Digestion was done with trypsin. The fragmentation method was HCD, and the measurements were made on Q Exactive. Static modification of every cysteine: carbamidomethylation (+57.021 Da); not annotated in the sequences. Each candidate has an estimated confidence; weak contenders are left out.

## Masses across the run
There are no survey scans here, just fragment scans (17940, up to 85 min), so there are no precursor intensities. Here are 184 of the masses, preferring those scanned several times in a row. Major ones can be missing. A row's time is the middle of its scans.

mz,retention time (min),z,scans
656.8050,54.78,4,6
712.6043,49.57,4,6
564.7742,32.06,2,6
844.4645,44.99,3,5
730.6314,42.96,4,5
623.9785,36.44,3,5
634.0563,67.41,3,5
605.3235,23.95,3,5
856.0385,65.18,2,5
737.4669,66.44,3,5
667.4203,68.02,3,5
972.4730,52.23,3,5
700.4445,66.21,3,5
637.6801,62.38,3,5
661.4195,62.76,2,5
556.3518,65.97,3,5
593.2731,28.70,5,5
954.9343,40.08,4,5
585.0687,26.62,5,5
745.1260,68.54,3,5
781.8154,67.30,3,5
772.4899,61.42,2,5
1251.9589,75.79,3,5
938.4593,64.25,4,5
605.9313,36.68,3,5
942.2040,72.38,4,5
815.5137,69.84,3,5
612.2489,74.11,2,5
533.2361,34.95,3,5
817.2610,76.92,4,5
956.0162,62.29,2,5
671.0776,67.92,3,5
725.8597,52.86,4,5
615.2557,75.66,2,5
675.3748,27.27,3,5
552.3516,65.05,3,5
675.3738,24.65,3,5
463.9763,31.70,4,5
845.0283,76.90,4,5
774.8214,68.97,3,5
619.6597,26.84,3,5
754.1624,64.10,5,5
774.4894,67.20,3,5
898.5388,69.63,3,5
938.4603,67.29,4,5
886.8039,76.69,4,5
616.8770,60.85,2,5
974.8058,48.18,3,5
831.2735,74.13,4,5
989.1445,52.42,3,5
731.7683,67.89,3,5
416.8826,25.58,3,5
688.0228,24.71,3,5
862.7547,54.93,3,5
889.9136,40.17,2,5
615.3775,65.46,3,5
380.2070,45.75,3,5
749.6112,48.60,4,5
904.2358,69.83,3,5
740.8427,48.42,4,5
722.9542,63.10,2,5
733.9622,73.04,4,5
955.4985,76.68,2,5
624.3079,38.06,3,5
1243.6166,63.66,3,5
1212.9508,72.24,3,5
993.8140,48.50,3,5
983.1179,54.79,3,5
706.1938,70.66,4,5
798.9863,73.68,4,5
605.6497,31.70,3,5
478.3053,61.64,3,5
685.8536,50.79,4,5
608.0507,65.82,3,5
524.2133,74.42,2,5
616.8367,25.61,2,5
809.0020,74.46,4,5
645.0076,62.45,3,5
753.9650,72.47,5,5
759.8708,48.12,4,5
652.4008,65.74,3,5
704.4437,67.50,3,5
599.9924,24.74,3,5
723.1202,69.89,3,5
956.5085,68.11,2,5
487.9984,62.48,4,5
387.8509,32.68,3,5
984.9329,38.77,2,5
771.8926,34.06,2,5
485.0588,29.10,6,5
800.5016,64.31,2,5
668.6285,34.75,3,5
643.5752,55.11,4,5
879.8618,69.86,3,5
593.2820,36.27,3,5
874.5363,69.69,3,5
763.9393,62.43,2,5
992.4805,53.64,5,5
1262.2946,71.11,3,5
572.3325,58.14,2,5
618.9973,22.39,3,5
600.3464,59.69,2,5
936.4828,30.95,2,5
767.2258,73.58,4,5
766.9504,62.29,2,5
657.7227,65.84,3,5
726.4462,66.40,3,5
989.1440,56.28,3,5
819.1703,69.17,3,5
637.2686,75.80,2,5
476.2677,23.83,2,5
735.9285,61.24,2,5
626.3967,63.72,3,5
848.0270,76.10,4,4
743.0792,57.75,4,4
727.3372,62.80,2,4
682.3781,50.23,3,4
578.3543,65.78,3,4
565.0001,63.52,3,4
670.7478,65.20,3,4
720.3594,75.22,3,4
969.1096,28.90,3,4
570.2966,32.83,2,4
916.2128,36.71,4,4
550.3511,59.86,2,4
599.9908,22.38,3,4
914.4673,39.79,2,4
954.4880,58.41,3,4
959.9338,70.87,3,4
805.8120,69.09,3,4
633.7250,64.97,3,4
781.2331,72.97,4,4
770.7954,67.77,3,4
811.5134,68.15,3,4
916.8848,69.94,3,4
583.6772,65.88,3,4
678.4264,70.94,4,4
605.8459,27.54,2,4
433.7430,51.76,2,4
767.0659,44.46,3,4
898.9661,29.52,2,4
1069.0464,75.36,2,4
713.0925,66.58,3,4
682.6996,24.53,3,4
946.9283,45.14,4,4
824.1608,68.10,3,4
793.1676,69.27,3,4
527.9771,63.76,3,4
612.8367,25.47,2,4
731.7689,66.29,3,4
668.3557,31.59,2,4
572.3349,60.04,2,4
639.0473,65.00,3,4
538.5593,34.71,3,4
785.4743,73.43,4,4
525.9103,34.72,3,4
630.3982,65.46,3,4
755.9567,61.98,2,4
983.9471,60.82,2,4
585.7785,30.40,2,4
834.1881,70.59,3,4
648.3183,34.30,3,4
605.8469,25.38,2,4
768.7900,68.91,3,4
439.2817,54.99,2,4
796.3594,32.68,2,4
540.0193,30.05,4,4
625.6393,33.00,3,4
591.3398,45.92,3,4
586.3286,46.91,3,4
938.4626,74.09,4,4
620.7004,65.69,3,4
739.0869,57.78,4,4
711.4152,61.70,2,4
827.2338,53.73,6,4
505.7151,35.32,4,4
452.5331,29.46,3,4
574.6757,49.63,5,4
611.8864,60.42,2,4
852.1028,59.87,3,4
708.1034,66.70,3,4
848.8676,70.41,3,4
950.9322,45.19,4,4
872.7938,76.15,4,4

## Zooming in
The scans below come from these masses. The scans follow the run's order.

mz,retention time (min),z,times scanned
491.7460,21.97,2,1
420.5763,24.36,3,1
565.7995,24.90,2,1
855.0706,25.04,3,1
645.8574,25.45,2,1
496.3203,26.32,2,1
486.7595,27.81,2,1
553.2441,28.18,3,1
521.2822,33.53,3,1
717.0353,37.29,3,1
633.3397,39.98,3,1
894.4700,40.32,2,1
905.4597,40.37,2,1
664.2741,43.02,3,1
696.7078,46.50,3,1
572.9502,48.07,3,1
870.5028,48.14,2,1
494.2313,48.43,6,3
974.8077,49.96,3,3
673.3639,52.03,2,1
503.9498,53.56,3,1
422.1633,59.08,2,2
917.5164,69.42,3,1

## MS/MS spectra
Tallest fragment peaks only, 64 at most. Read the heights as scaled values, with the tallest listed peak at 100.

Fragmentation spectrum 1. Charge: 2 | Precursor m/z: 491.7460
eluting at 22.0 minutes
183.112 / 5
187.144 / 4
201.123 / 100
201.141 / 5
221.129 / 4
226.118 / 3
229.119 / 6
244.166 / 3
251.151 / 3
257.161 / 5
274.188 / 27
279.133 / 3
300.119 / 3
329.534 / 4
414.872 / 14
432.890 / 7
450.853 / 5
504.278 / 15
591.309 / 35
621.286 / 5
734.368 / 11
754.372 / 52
Explained peaks:
201.123: a2
229.119: b2
257.161: y2-NH3
274.188: y2
504.278: y4
591.309: y5
754.372: y6
Matches:
  DIYSTEVR: 99%

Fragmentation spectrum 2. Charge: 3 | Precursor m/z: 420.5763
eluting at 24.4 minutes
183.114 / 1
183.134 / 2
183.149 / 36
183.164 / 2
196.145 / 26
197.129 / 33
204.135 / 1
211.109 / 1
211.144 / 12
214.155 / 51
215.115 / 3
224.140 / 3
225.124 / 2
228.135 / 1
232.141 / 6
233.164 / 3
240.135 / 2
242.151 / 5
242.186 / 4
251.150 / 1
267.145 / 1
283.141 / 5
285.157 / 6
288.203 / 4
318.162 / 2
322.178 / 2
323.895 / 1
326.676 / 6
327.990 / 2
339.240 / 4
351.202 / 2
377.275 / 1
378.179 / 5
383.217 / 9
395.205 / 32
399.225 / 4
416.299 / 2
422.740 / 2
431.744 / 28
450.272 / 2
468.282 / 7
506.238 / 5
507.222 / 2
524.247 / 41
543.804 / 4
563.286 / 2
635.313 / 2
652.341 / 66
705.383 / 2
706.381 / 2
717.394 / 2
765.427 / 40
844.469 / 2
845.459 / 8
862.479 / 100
Explained peaks:
211.109: b2-NH3
228.135: b2
267.145: b3-H2O
285.157: b3
288.203: y2
422.740: y7-H2O^2+
431.744: y7^2+
844.469: y7-H2O
845.459: y7-NH3
862.479: y7
Matches:
  VQGLVISQM[+15.9949]LR: 80%

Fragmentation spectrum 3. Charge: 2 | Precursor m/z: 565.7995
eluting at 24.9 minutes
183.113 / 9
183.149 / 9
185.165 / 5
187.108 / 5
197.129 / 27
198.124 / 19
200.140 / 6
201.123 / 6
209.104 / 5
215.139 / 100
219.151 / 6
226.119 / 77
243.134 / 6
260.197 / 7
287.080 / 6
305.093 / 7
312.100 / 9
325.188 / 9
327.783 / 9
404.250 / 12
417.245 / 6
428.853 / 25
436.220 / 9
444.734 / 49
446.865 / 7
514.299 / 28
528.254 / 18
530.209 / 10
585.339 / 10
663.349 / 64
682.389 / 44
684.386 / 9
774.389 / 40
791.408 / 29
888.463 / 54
Explained peaks:
183.113: internal SL-H2O
198.124: internal PQ-CO
201.123: internal SL
215.139: a2
226.119: internal PQ
243.134: b2
260.197: y2
287.080: internal CGS-H2O
305.093: internal CGS
325.188: internal PQV
404.250: y4
436.220: y8-NH3^2+
444.734: y8^2+
663.349: y6
774.389: y7-NH3
791.408: y7
888.463: y8
Matches:
  EIPQVCGSLK: 99%

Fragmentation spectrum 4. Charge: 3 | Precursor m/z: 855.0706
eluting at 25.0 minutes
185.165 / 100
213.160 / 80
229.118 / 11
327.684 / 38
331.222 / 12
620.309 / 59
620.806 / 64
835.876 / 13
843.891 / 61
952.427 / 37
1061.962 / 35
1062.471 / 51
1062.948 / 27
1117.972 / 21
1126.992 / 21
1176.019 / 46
Explained peaks:
185.165: a2
213.160: b2
229.118: internal VE
331.222: y2
620.309: y10^2+
620.806: y10^2+ isotope
843.891: y15^2+
1061.962: y19^2+
1062.471: y19^2+ isotope
1117.972: y20-NH3^2+
1176.019: y21^2+
Matches:
  VIVEGYTDSTGSDSYNQSLSERR: 60%

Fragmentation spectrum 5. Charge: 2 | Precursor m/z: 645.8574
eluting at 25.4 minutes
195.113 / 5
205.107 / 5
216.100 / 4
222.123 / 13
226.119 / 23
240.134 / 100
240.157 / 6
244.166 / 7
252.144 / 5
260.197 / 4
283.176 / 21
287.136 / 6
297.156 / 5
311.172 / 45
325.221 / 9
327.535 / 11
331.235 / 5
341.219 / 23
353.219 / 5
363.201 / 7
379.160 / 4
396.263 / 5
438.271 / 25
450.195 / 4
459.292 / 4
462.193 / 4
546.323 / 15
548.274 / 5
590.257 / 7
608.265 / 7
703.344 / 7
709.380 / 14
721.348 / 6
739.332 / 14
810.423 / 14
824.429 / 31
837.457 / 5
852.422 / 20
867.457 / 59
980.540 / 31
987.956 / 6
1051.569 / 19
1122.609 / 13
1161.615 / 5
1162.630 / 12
Explained peaks:
216.100: internal SQ
222.123: b3-H2O
240.134: b3
260.197: y2
283.176: a4
287.136: internal SQA
311.172: b4
331.235: y3
353.219: internal PAAI
379.160: internal YSQ
450.195: internal YSQA
459.292: y4
546.323: y5
709.380: y6
810.423: y7
867.457: y8
980.540: y9
1051.569: y10
1122.609: y11
Matches:
  APAAIGTYSQAIK: 99%

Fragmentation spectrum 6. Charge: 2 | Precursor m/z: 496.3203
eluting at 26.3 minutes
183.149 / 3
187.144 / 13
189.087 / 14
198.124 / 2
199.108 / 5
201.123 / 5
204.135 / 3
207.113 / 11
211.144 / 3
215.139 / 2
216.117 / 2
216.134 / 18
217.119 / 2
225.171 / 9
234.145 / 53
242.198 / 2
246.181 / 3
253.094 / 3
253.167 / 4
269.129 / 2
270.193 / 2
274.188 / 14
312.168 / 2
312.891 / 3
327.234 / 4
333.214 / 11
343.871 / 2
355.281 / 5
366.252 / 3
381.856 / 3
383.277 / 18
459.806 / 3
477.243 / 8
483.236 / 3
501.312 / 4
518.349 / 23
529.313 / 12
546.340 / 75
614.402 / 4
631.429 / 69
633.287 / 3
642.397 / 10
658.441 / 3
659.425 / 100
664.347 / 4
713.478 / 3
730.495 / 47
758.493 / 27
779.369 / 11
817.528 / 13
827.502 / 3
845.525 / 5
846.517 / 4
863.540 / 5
Explained peaks:
215.139: y4-NH3^2+
216.134: y2-H2O
217.119: y2-NH3
234.145: y2
242.198: a2
253.167: b2-NH3
270.193: b2
333.214: y3
355.281: a3
366.252: b3-NH3
383.277: b3
518.349: a4
529.313: b4-NH3
546.340: b4
631.429: a5
642.397: b5-NH3
659.425: b5
730.495: a6
758.493: b6
817.528: a7
845.525: b7
Matches:
  RLIYLVSK: 99%

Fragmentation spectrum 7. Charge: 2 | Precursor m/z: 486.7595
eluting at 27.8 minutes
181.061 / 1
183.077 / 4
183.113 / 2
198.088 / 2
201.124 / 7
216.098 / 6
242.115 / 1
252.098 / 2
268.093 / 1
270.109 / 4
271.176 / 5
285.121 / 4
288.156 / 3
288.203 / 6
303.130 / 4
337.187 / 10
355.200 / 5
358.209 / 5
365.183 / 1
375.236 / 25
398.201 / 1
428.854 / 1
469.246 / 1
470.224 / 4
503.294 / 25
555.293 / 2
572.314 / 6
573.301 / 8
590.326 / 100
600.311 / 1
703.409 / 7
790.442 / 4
Explained peaks:
183.077: b2
183.113: internal SL-H2O
198.088: internal SQ-H2O
201.124: internal SL
216.098: internal SQ
242.115: a3
252.098: b3-H2O
270.109: b3
271.176: y2-NH3
285.121: internal SQS-H2O
288.156: internal SLS
288.203: y2
303.130: internal SQS
358.209: y3-NH3
365.183: b4-H2O
375.236: y3
470.224: b5
503.294: y4
572.314: y5-H2O
573.301: y5-NH3
590.326: y5
703.409: y6
790.442: y7
Matches:
  [-17.0265]-QASLSQSIR: 99%

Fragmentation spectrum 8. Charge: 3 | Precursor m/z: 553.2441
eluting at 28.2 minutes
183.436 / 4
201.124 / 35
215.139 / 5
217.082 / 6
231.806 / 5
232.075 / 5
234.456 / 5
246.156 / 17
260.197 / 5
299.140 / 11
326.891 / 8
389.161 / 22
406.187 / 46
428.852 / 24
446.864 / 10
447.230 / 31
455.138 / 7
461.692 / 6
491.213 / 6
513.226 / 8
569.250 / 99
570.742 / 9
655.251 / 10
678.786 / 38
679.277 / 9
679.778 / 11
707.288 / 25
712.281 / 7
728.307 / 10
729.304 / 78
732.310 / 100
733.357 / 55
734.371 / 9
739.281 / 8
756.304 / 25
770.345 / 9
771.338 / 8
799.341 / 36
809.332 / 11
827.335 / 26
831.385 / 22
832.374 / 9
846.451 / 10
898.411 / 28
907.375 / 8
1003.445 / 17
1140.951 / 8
Explained peaks:
201.124: b2
215.139: internal LT
217.082: internal SE
232.075: internal CA
246.156: y2
389.161: y3-NH3
406.187: y3
455.138: internal TSED[+21.9819]
569.250: y4
570.742: y9^2+
655.251: b6
678.786: y11^2+
728.307: a7
729.304: y12^2+
732.310: y5
756.304: b7
799.341: a8
809.332: b8-H2O
827.335: b8
831.385: y6
Matches:
  SLTSEDTAVYYCAR with a sodium ion in place of a proton (+21.982 Da) (unlocalised): 90%

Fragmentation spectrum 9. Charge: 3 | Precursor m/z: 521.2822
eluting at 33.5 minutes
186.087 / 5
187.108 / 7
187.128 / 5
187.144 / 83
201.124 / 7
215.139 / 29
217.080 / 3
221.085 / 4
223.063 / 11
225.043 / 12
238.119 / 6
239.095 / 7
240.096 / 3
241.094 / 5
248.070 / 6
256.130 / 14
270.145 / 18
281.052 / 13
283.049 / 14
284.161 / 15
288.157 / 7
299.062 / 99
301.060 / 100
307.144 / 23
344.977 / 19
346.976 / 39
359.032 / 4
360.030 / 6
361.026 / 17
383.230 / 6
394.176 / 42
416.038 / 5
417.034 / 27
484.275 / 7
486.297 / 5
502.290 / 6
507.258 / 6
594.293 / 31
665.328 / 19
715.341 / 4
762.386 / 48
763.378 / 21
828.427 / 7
Explained peaks:
187.144: a2
215.139: b2
238.119: internal PAS-H2O
256.130: internal PAS
270.145: internal SVT-H2O
284.161: b3-H2O
288.157: internal SVT
307.144: y2
383.230: b4-H2O
394.176: y3
484.275: b5-H2O
502.290: b5
507.258: y4
594.293: y5
665.328: y6
762.386: y7
Matches:
  TLSVTIGQPASISCK: 99%

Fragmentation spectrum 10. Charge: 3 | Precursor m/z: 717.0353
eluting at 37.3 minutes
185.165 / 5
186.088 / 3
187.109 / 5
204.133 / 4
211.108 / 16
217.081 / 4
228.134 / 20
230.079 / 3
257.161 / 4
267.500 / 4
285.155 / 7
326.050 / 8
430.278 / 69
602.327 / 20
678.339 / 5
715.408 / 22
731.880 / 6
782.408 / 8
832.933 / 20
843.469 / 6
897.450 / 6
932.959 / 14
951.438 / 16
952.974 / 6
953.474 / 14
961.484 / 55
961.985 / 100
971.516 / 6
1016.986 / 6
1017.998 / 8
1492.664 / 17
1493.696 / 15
Explained peaks:
186.088: internal QG
211.108: b2-NH3
228.134: b2
230.079: internal GDG
257.161: a3
285.155: b3
430.278: y4
602.327: y6
715.408: y7
731.880: y13^2+
782.408: y14^2+
832.933: y15^2+
843.469: y8
897.450: y16^2+
932.959: y17^2+
951.438: b9
952.974: y18-NH3^2+
961.484: y18^2+
961.985: y18^2+ isotope
971.516: y9
1016.986: y19-NH3^2+
Matches:
  VQGAETTLEVQQQLGDGVVR plus a sodium ion in place of a proton (+21.982 Da), site not determined: 90%

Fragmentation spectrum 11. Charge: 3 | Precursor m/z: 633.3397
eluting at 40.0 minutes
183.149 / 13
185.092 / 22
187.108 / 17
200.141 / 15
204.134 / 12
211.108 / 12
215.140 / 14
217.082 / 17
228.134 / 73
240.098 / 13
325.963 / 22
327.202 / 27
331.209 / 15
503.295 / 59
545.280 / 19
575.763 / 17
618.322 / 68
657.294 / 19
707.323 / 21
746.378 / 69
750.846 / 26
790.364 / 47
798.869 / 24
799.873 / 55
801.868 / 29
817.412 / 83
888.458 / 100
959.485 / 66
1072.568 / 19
Explained peaks:
200.141: a2
211.108: b2-NH3
228.134: b2
327.202: b3
503.295: y4
618.322: y5
746.378: y6
817.412: y7
888.458: y8
959.485: y9
1072.568: y10
Matches:
  VQVLEEQLAAAQDQSLR: 99%

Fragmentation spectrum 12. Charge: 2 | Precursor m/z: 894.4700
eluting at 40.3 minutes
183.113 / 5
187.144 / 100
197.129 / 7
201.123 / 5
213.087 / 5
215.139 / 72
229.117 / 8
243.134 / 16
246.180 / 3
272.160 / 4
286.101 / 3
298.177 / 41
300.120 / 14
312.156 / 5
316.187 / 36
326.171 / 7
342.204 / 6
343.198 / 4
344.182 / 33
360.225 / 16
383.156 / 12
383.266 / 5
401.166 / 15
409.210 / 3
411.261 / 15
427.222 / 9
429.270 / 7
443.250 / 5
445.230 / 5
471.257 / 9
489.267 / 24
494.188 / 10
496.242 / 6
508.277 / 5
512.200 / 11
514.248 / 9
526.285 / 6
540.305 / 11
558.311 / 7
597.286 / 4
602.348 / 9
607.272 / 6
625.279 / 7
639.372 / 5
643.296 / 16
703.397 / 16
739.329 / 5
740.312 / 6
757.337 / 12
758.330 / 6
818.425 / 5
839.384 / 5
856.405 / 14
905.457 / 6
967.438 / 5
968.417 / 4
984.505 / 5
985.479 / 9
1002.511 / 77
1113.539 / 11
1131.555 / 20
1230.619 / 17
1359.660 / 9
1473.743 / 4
Explained peaks:
187.144: a2
197.129: b2-H2O
201.123: internal EV-CO
215.139: b2
229.117: internal EV
243.134: internal LE
246.180: y2
298.177: b3-H2O
300.120: internal PSD
316.187: b3
326.171: internal VEP
342.204: internal LEV
343.198: y3-NH3
344.182: internal TLE
360.225: y3
401.166: internal PSDT
411.261: b4-H2O
429.270: b4
443.250: internal TLEV
471.257: y4-H2O
489.267: y4
514.248: internal PSDTI
540.305: b5-H2O
558.311: b5
602.348: y5
639.372: b6-H2O
643.296: internal PSDTIE
703.397: y6
818.425: y7
905.457: y8
984.505: y9-H2O
985.479: y9-NH3
1002.511: y9
1113.539: y10-H2O
1131.555: y10
1230.619: y11
1359.660: y12
Matches:
  TITLEVEPSDTIENVK: 99%

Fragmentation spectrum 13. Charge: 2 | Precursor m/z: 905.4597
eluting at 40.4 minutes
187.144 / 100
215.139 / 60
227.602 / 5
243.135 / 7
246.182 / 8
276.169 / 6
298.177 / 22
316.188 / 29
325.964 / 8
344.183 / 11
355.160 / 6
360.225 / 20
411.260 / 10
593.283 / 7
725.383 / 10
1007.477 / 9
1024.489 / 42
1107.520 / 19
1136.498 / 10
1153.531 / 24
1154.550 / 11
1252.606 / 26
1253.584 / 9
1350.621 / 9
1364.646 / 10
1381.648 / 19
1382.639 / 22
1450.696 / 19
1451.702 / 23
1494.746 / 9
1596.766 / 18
Against scan 12, the neutral mass is about 21.98 Da heavier. Recurring here: that scan's b2, b3, y2 and y3. Shifted by that mass: scan 12's y6 to 725.383, y9 to 1024.489, y10 to 1153.531, y11 to 1252.606, y12 to 1381.648.
Explained peaks:
187.144: a2
215.139: b2
243.135: internal LE
246.182: y2
298.177: b3-H2O
316.188: b3
344.183: internal TLE
360.225: y3
411.260: b4-H2O
725.383: y6
1007.477: y9-NH3
1024.489: y9
1153.531: y10
1252.606: y11
1381.648: y12
1450.696: b13
1451.702: b13 isotope
1494.746: y13
Matches:
  TITLEVEPSDTIENVK with a sodium ion in place of a proton (+21.982 Da) (unlocalised): 90%

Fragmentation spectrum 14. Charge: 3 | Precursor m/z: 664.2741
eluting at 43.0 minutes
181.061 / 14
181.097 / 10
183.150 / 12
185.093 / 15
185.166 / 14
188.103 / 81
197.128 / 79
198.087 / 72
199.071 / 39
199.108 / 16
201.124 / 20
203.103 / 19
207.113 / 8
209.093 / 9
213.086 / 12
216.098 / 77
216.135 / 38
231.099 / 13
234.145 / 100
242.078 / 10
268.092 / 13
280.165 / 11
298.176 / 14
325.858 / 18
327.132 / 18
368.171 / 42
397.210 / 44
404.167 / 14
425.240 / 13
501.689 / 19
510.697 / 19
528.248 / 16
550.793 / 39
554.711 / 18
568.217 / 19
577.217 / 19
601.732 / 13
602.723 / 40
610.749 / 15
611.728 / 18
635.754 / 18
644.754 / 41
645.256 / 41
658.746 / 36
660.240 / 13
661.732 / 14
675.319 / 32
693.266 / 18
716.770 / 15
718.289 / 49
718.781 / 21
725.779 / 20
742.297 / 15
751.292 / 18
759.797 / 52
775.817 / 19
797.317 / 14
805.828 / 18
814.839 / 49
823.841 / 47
Explained peaks:
188.103: a2
197.128: internal PV
198.087: b2-H2O
199.071: b2-NH3
199.108: y3^2+
203.103: internal TE-CO
213.086: internal TE-H2O
216.098: b2
216.135: y2-H2O
231.099: internal TE
234.145: y2
327.132: b3-H2O
397.210: y3
425.240: internal PVLD
528.248: y4
568.217: y9^2+
602.723: y10-H2O^2+
611.728: y10^2+
660.240: y11-H2O^2+
675.319: y5
716.770: y12-H2O^2+
725.779: y12^2+
814.839: y14-H2O^2+
823.841: y14^2+
Matches:
  NTEPVLDSDGSYFMYSK + a calcium ion in place of two protons (+37.947 Da) (site open): 90%

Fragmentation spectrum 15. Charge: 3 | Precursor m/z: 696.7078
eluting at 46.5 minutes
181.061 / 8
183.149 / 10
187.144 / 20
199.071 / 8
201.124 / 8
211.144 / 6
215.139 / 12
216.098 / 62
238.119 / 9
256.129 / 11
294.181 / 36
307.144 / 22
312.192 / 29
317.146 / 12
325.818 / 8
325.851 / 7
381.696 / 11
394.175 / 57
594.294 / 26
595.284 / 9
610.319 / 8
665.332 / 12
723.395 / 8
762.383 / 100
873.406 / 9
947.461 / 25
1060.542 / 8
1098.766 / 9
Against scan 9, the neutral mass is about 526.28 Da heavier. The peaks in common include that scan's y2, y3, y5, y6 and y7.
Explained peaks:
183.149: internal PL-CO
187.144: internal LT-CO
201.124: internal LS
211.144: internal PL
215.139: internal LT
216.098: internal QS
238.119: internal PAS-H2O
256.129: internal PAS
294.181: internal PLT-H2O
307.144: y2
312.192: internal PLT
317.146: b3
381.696: y7^2+
394.175: y3
594.294: y5
610.319: b6-H2O
665.332: y6
762.383: y7
873.406: y8-NH3
947.461: y9
1060.542: y10
Matches:
  TQSPLTLSVTIGQPASISCK: 90%

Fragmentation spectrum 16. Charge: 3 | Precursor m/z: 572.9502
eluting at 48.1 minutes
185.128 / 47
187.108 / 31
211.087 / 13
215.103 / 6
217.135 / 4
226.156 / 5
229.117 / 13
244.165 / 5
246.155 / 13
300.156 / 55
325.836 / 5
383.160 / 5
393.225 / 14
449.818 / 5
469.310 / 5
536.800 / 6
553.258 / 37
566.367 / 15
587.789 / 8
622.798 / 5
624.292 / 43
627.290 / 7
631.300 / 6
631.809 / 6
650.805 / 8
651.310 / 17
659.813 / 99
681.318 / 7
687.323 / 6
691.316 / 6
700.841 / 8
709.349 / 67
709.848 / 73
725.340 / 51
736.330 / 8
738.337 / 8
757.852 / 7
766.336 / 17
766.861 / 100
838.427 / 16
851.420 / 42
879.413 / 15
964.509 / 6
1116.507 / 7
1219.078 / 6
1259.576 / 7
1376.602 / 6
Explained peaks: none made
Matches: no reliable match

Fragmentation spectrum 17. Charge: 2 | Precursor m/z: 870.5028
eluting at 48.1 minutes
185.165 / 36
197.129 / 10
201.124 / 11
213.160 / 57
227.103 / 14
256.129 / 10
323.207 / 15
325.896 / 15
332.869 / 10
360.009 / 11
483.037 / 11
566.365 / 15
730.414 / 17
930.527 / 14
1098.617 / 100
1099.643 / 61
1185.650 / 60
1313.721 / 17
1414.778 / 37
Explained peaks:
185.165: a2
201.124: internal SL
213.160: b2
256.129: internal SPA
730.414: y7
930.527: y9
1098.617: y11
1185.650: y12
1313.721: y13
1414.778: y14
Matches:
  IVLTQSPASLAVSLGQR: 90%

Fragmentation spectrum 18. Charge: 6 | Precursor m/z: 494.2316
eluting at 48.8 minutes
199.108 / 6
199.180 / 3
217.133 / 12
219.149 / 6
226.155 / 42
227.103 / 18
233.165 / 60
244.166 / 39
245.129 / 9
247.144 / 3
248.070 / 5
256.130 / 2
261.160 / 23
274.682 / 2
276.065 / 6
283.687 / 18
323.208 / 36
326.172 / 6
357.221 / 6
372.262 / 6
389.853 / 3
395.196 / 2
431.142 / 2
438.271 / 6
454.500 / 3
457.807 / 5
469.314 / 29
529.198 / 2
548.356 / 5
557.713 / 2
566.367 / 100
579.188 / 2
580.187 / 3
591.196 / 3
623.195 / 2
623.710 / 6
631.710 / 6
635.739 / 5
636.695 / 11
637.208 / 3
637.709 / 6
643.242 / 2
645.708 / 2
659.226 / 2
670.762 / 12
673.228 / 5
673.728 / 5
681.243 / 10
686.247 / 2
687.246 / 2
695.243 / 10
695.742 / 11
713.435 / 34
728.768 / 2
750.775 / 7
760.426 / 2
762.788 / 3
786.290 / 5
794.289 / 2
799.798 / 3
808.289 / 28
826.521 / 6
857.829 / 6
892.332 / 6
Explained peaks:
199.108: internal PE-CO
217.133: internal FP-CO
219.149: internal VF-CO
226.155: y2-H2O
227.103: internal PE
233.165: internal FI-CO
244.166: y2
245.129: internal FP
247.144: internal VF
261.160: internal FI
283.687: y5^2+
323.208: internal PPK
326.172: internal VPE
357.221: y6^2+
372.262: y3
469.314: y4
566.367: y5
636.695: b10-H2O^2+
645.708: b10^2+
695.243: b11^2+
695.742: b11^2+ isotope
713.435: y6
808.289: b13^2+
826.521: y7
857.829: b14^2+
892.332: b15-H2O^2+
Matches:
  DCGCKPCICTVPEVSSVFIFPPKPK with a calcium ion in place of two protons (+37.947 Da); the site is not settled: 40%

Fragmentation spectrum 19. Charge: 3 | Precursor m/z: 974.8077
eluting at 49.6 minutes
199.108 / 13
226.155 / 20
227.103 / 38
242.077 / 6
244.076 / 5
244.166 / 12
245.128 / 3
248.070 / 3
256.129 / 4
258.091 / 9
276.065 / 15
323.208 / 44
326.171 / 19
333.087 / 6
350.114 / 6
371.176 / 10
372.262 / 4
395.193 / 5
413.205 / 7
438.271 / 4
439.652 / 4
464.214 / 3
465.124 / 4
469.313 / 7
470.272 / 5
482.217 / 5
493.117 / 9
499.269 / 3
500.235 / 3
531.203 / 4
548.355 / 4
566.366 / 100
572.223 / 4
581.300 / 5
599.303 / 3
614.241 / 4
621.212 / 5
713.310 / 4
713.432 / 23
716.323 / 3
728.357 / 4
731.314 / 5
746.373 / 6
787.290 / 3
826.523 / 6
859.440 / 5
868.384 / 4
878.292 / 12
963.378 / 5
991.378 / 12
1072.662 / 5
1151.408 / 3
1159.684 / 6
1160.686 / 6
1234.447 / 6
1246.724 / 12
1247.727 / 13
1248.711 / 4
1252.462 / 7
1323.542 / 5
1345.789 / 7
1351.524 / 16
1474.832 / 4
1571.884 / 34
Explained peaks:
199.108: internal PE-CO
226.155: y2-H2O
227.103: internal PE
244.166: y2
245.128: internal FP
248.070: a2
258.091: internal PC
276.065: b2
323.208: internal PPK
326.171: internal VPE
333.087: b3
371.176: internal PCI
372.262: y3
413.205: internal PEVS
439.652: b7^2+
465.124: a4
469.313: y4
493.117: b4
499.269: internal KPCI
500.235: internal PEVSS
531.203: internal PCIC
566.366: y5
599.303: internal PEVSSV
621.212: b5
713.432: y6
826.523: y7
878.292: b7
963.378: a8
991.378: b8
1072.662: y9
1151.408: b9
1159.684: y10
1160.686: y10 isotope
1234.447: b10-H2O
1246.724: y11
1247.727: y11 isotope
1252.462: b10
1345.789: y12
1351.524: b11
1474.832: y13
1571.884: y14
Matches:
  DCGCKPCICTVPEVSSVFIFPPKPK: 99%

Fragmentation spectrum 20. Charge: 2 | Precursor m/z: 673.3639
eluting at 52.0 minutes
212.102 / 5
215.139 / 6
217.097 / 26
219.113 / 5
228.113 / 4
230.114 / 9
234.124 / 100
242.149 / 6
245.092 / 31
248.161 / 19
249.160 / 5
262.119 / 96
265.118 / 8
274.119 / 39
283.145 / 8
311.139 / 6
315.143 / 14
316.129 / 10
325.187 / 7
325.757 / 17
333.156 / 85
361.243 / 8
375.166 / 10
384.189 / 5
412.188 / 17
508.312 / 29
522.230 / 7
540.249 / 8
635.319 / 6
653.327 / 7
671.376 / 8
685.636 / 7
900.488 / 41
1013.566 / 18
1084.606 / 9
Explained peaks:
212.102: internal GAT-H2O
215.139: internal LT
219.113: internal FA
230.114: internal GAT
234.124: a2
242.149: internal AIG
245.092: b2-NH3
248.161: y2
262.119: b2
265.118: internal TY
283.145: internal YF-CO
311.139: internal YF
315.143: b3-H2O
316.129: b3-NH3
333.156: b3
361.243: y3
412.188: internal TYF
508.312: y4
671.376: y5
900.488: y8
1013.566: y9
1084.606: y10
Matches:
  NFAIGATYFLTK: 99%

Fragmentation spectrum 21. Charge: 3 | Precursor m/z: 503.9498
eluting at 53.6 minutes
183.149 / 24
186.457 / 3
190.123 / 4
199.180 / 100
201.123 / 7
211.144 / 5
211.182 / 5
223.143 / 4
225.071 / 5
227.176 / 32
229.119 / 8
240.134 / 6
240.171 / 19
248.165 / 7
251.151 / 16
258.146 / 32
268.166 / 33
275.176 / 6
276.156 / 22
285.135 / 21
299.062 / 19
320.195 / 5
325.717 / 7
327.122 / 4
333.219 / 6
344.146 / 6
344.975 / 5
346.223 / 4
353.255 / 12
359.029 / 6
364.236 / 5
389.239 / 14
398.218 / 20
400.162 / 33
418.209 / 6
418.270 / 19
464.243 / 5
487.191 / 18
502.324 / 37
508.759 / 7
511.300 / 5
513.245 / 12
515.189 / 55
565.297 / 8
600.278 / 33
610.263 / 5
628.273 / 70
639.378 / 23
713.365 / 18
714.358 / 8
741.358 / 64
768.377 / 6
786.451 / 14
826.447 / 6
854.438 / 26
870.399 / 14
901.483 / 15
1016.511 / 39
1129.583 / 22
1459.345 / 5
Explained peaks:
240.171: a3
258.146: y2-H2O
268.166: b3
276.156: y2
320.195: y5^2+
344.146: internal LDD
364.236: internal HLI
389.239: y3
398.218: internal FHL
400.162: internal DFH
502.324: y4
508.759: y8^2+
511.300: internal FHLI
513.245: internal DFHL
515.189: internal DDFH
565.297: y9^2+
639.378: y5
786.451: y6
901.483: y7
1016.511: y8
1129.583: y9
Matches:
  GPLLLDDFHLIEK: 99%

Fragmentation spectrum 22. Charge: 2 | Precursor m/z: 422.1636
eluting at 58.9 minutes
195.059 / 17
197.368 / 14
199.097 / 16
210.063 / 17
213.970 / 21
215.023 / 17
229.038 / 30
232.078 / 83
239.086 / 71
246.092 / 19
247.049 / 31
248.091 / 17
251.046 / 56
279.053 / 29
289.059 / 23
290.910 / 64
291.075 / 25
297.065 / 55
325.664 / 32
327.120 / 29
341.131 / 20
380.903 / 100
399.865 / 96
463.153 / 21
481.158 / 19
Explained peaks: none made
Matches: unknown

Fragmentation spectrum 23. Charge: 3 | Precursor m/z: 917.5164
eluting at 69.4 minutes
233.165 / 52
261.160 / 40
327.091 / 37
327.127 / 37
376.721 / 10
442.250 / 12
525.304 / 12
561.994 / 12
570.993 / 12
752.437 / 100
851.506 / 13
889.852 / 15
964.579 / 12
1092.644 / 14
Explained peaks:
233.165: a2
261.160: b2
376.721: y7^2+
752.437: y7
851.506: y8
964.579: y9
1092.644: y11
Matches:
  IFISGLLDITDNLKDGALVPPANVVR: 60%

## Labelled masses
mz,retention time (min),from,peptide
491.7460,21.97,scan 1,DIYSTEVR
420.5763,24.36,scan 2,VQGLVISQM[+15.9949]LR (uncertain)
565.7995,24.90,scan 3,EIPQVCGSLK
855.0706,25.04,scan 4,VIVEGYTDSTGSDSYNQSLSERR (uncertain)
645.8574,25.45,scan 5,APAAIGTYSQAIK
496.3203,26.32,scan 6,RLIYLVSK
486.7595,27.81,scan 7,[-17.0265]-QASLSQSIR
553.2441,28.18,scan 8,"SLTSEDTAVYYCAR and a sodium ion in place of a proton (+21.982 Da), position not fixed by the fragments"
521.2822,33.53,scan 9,TLSVTIGQPASISCK
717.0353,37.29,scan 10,"VQGAETTLEVQQQLGDGVVR plus a sodium ion in place of a proton (+21.982 Da), site not determined"
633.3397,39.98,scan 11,VQVLEEQLAAAQDQSLR
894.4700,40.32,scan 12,TITLEVEPSDTIENVK
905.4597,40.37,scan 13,"TITLEVEPSDTIENVK, carrying a sodium ion in place of a proton (+21.982 Da) at an undetermined site"
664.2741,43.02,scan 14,NTEPVLDSDGSYFMYSK + a calcium ion in place of two protons (+37.947 Da) (site open)
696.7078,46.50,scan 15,TQSPLTLSVTIGQPASISCK
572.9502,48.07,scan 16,not assigned
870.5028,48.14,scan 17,IVLTQSPASLAVSLGQR
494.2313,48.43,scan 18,DCGCKPCICTVPEVSSVFIFPPKPK with a calcium ion in place of two protons (+37.947 Da) (unlocalised) (only a guess)
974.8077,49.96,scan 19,DCGCKPCICTVPEVSSVFIFPPKPK
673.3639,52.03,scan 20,NFAIGATYFLTK
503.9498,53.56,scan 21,GPLLLDDFHLIEK
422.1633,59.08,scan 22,not assigned
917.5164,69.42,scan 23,IFISGLLDITDNLKDGALVPPANVVR (uncertain)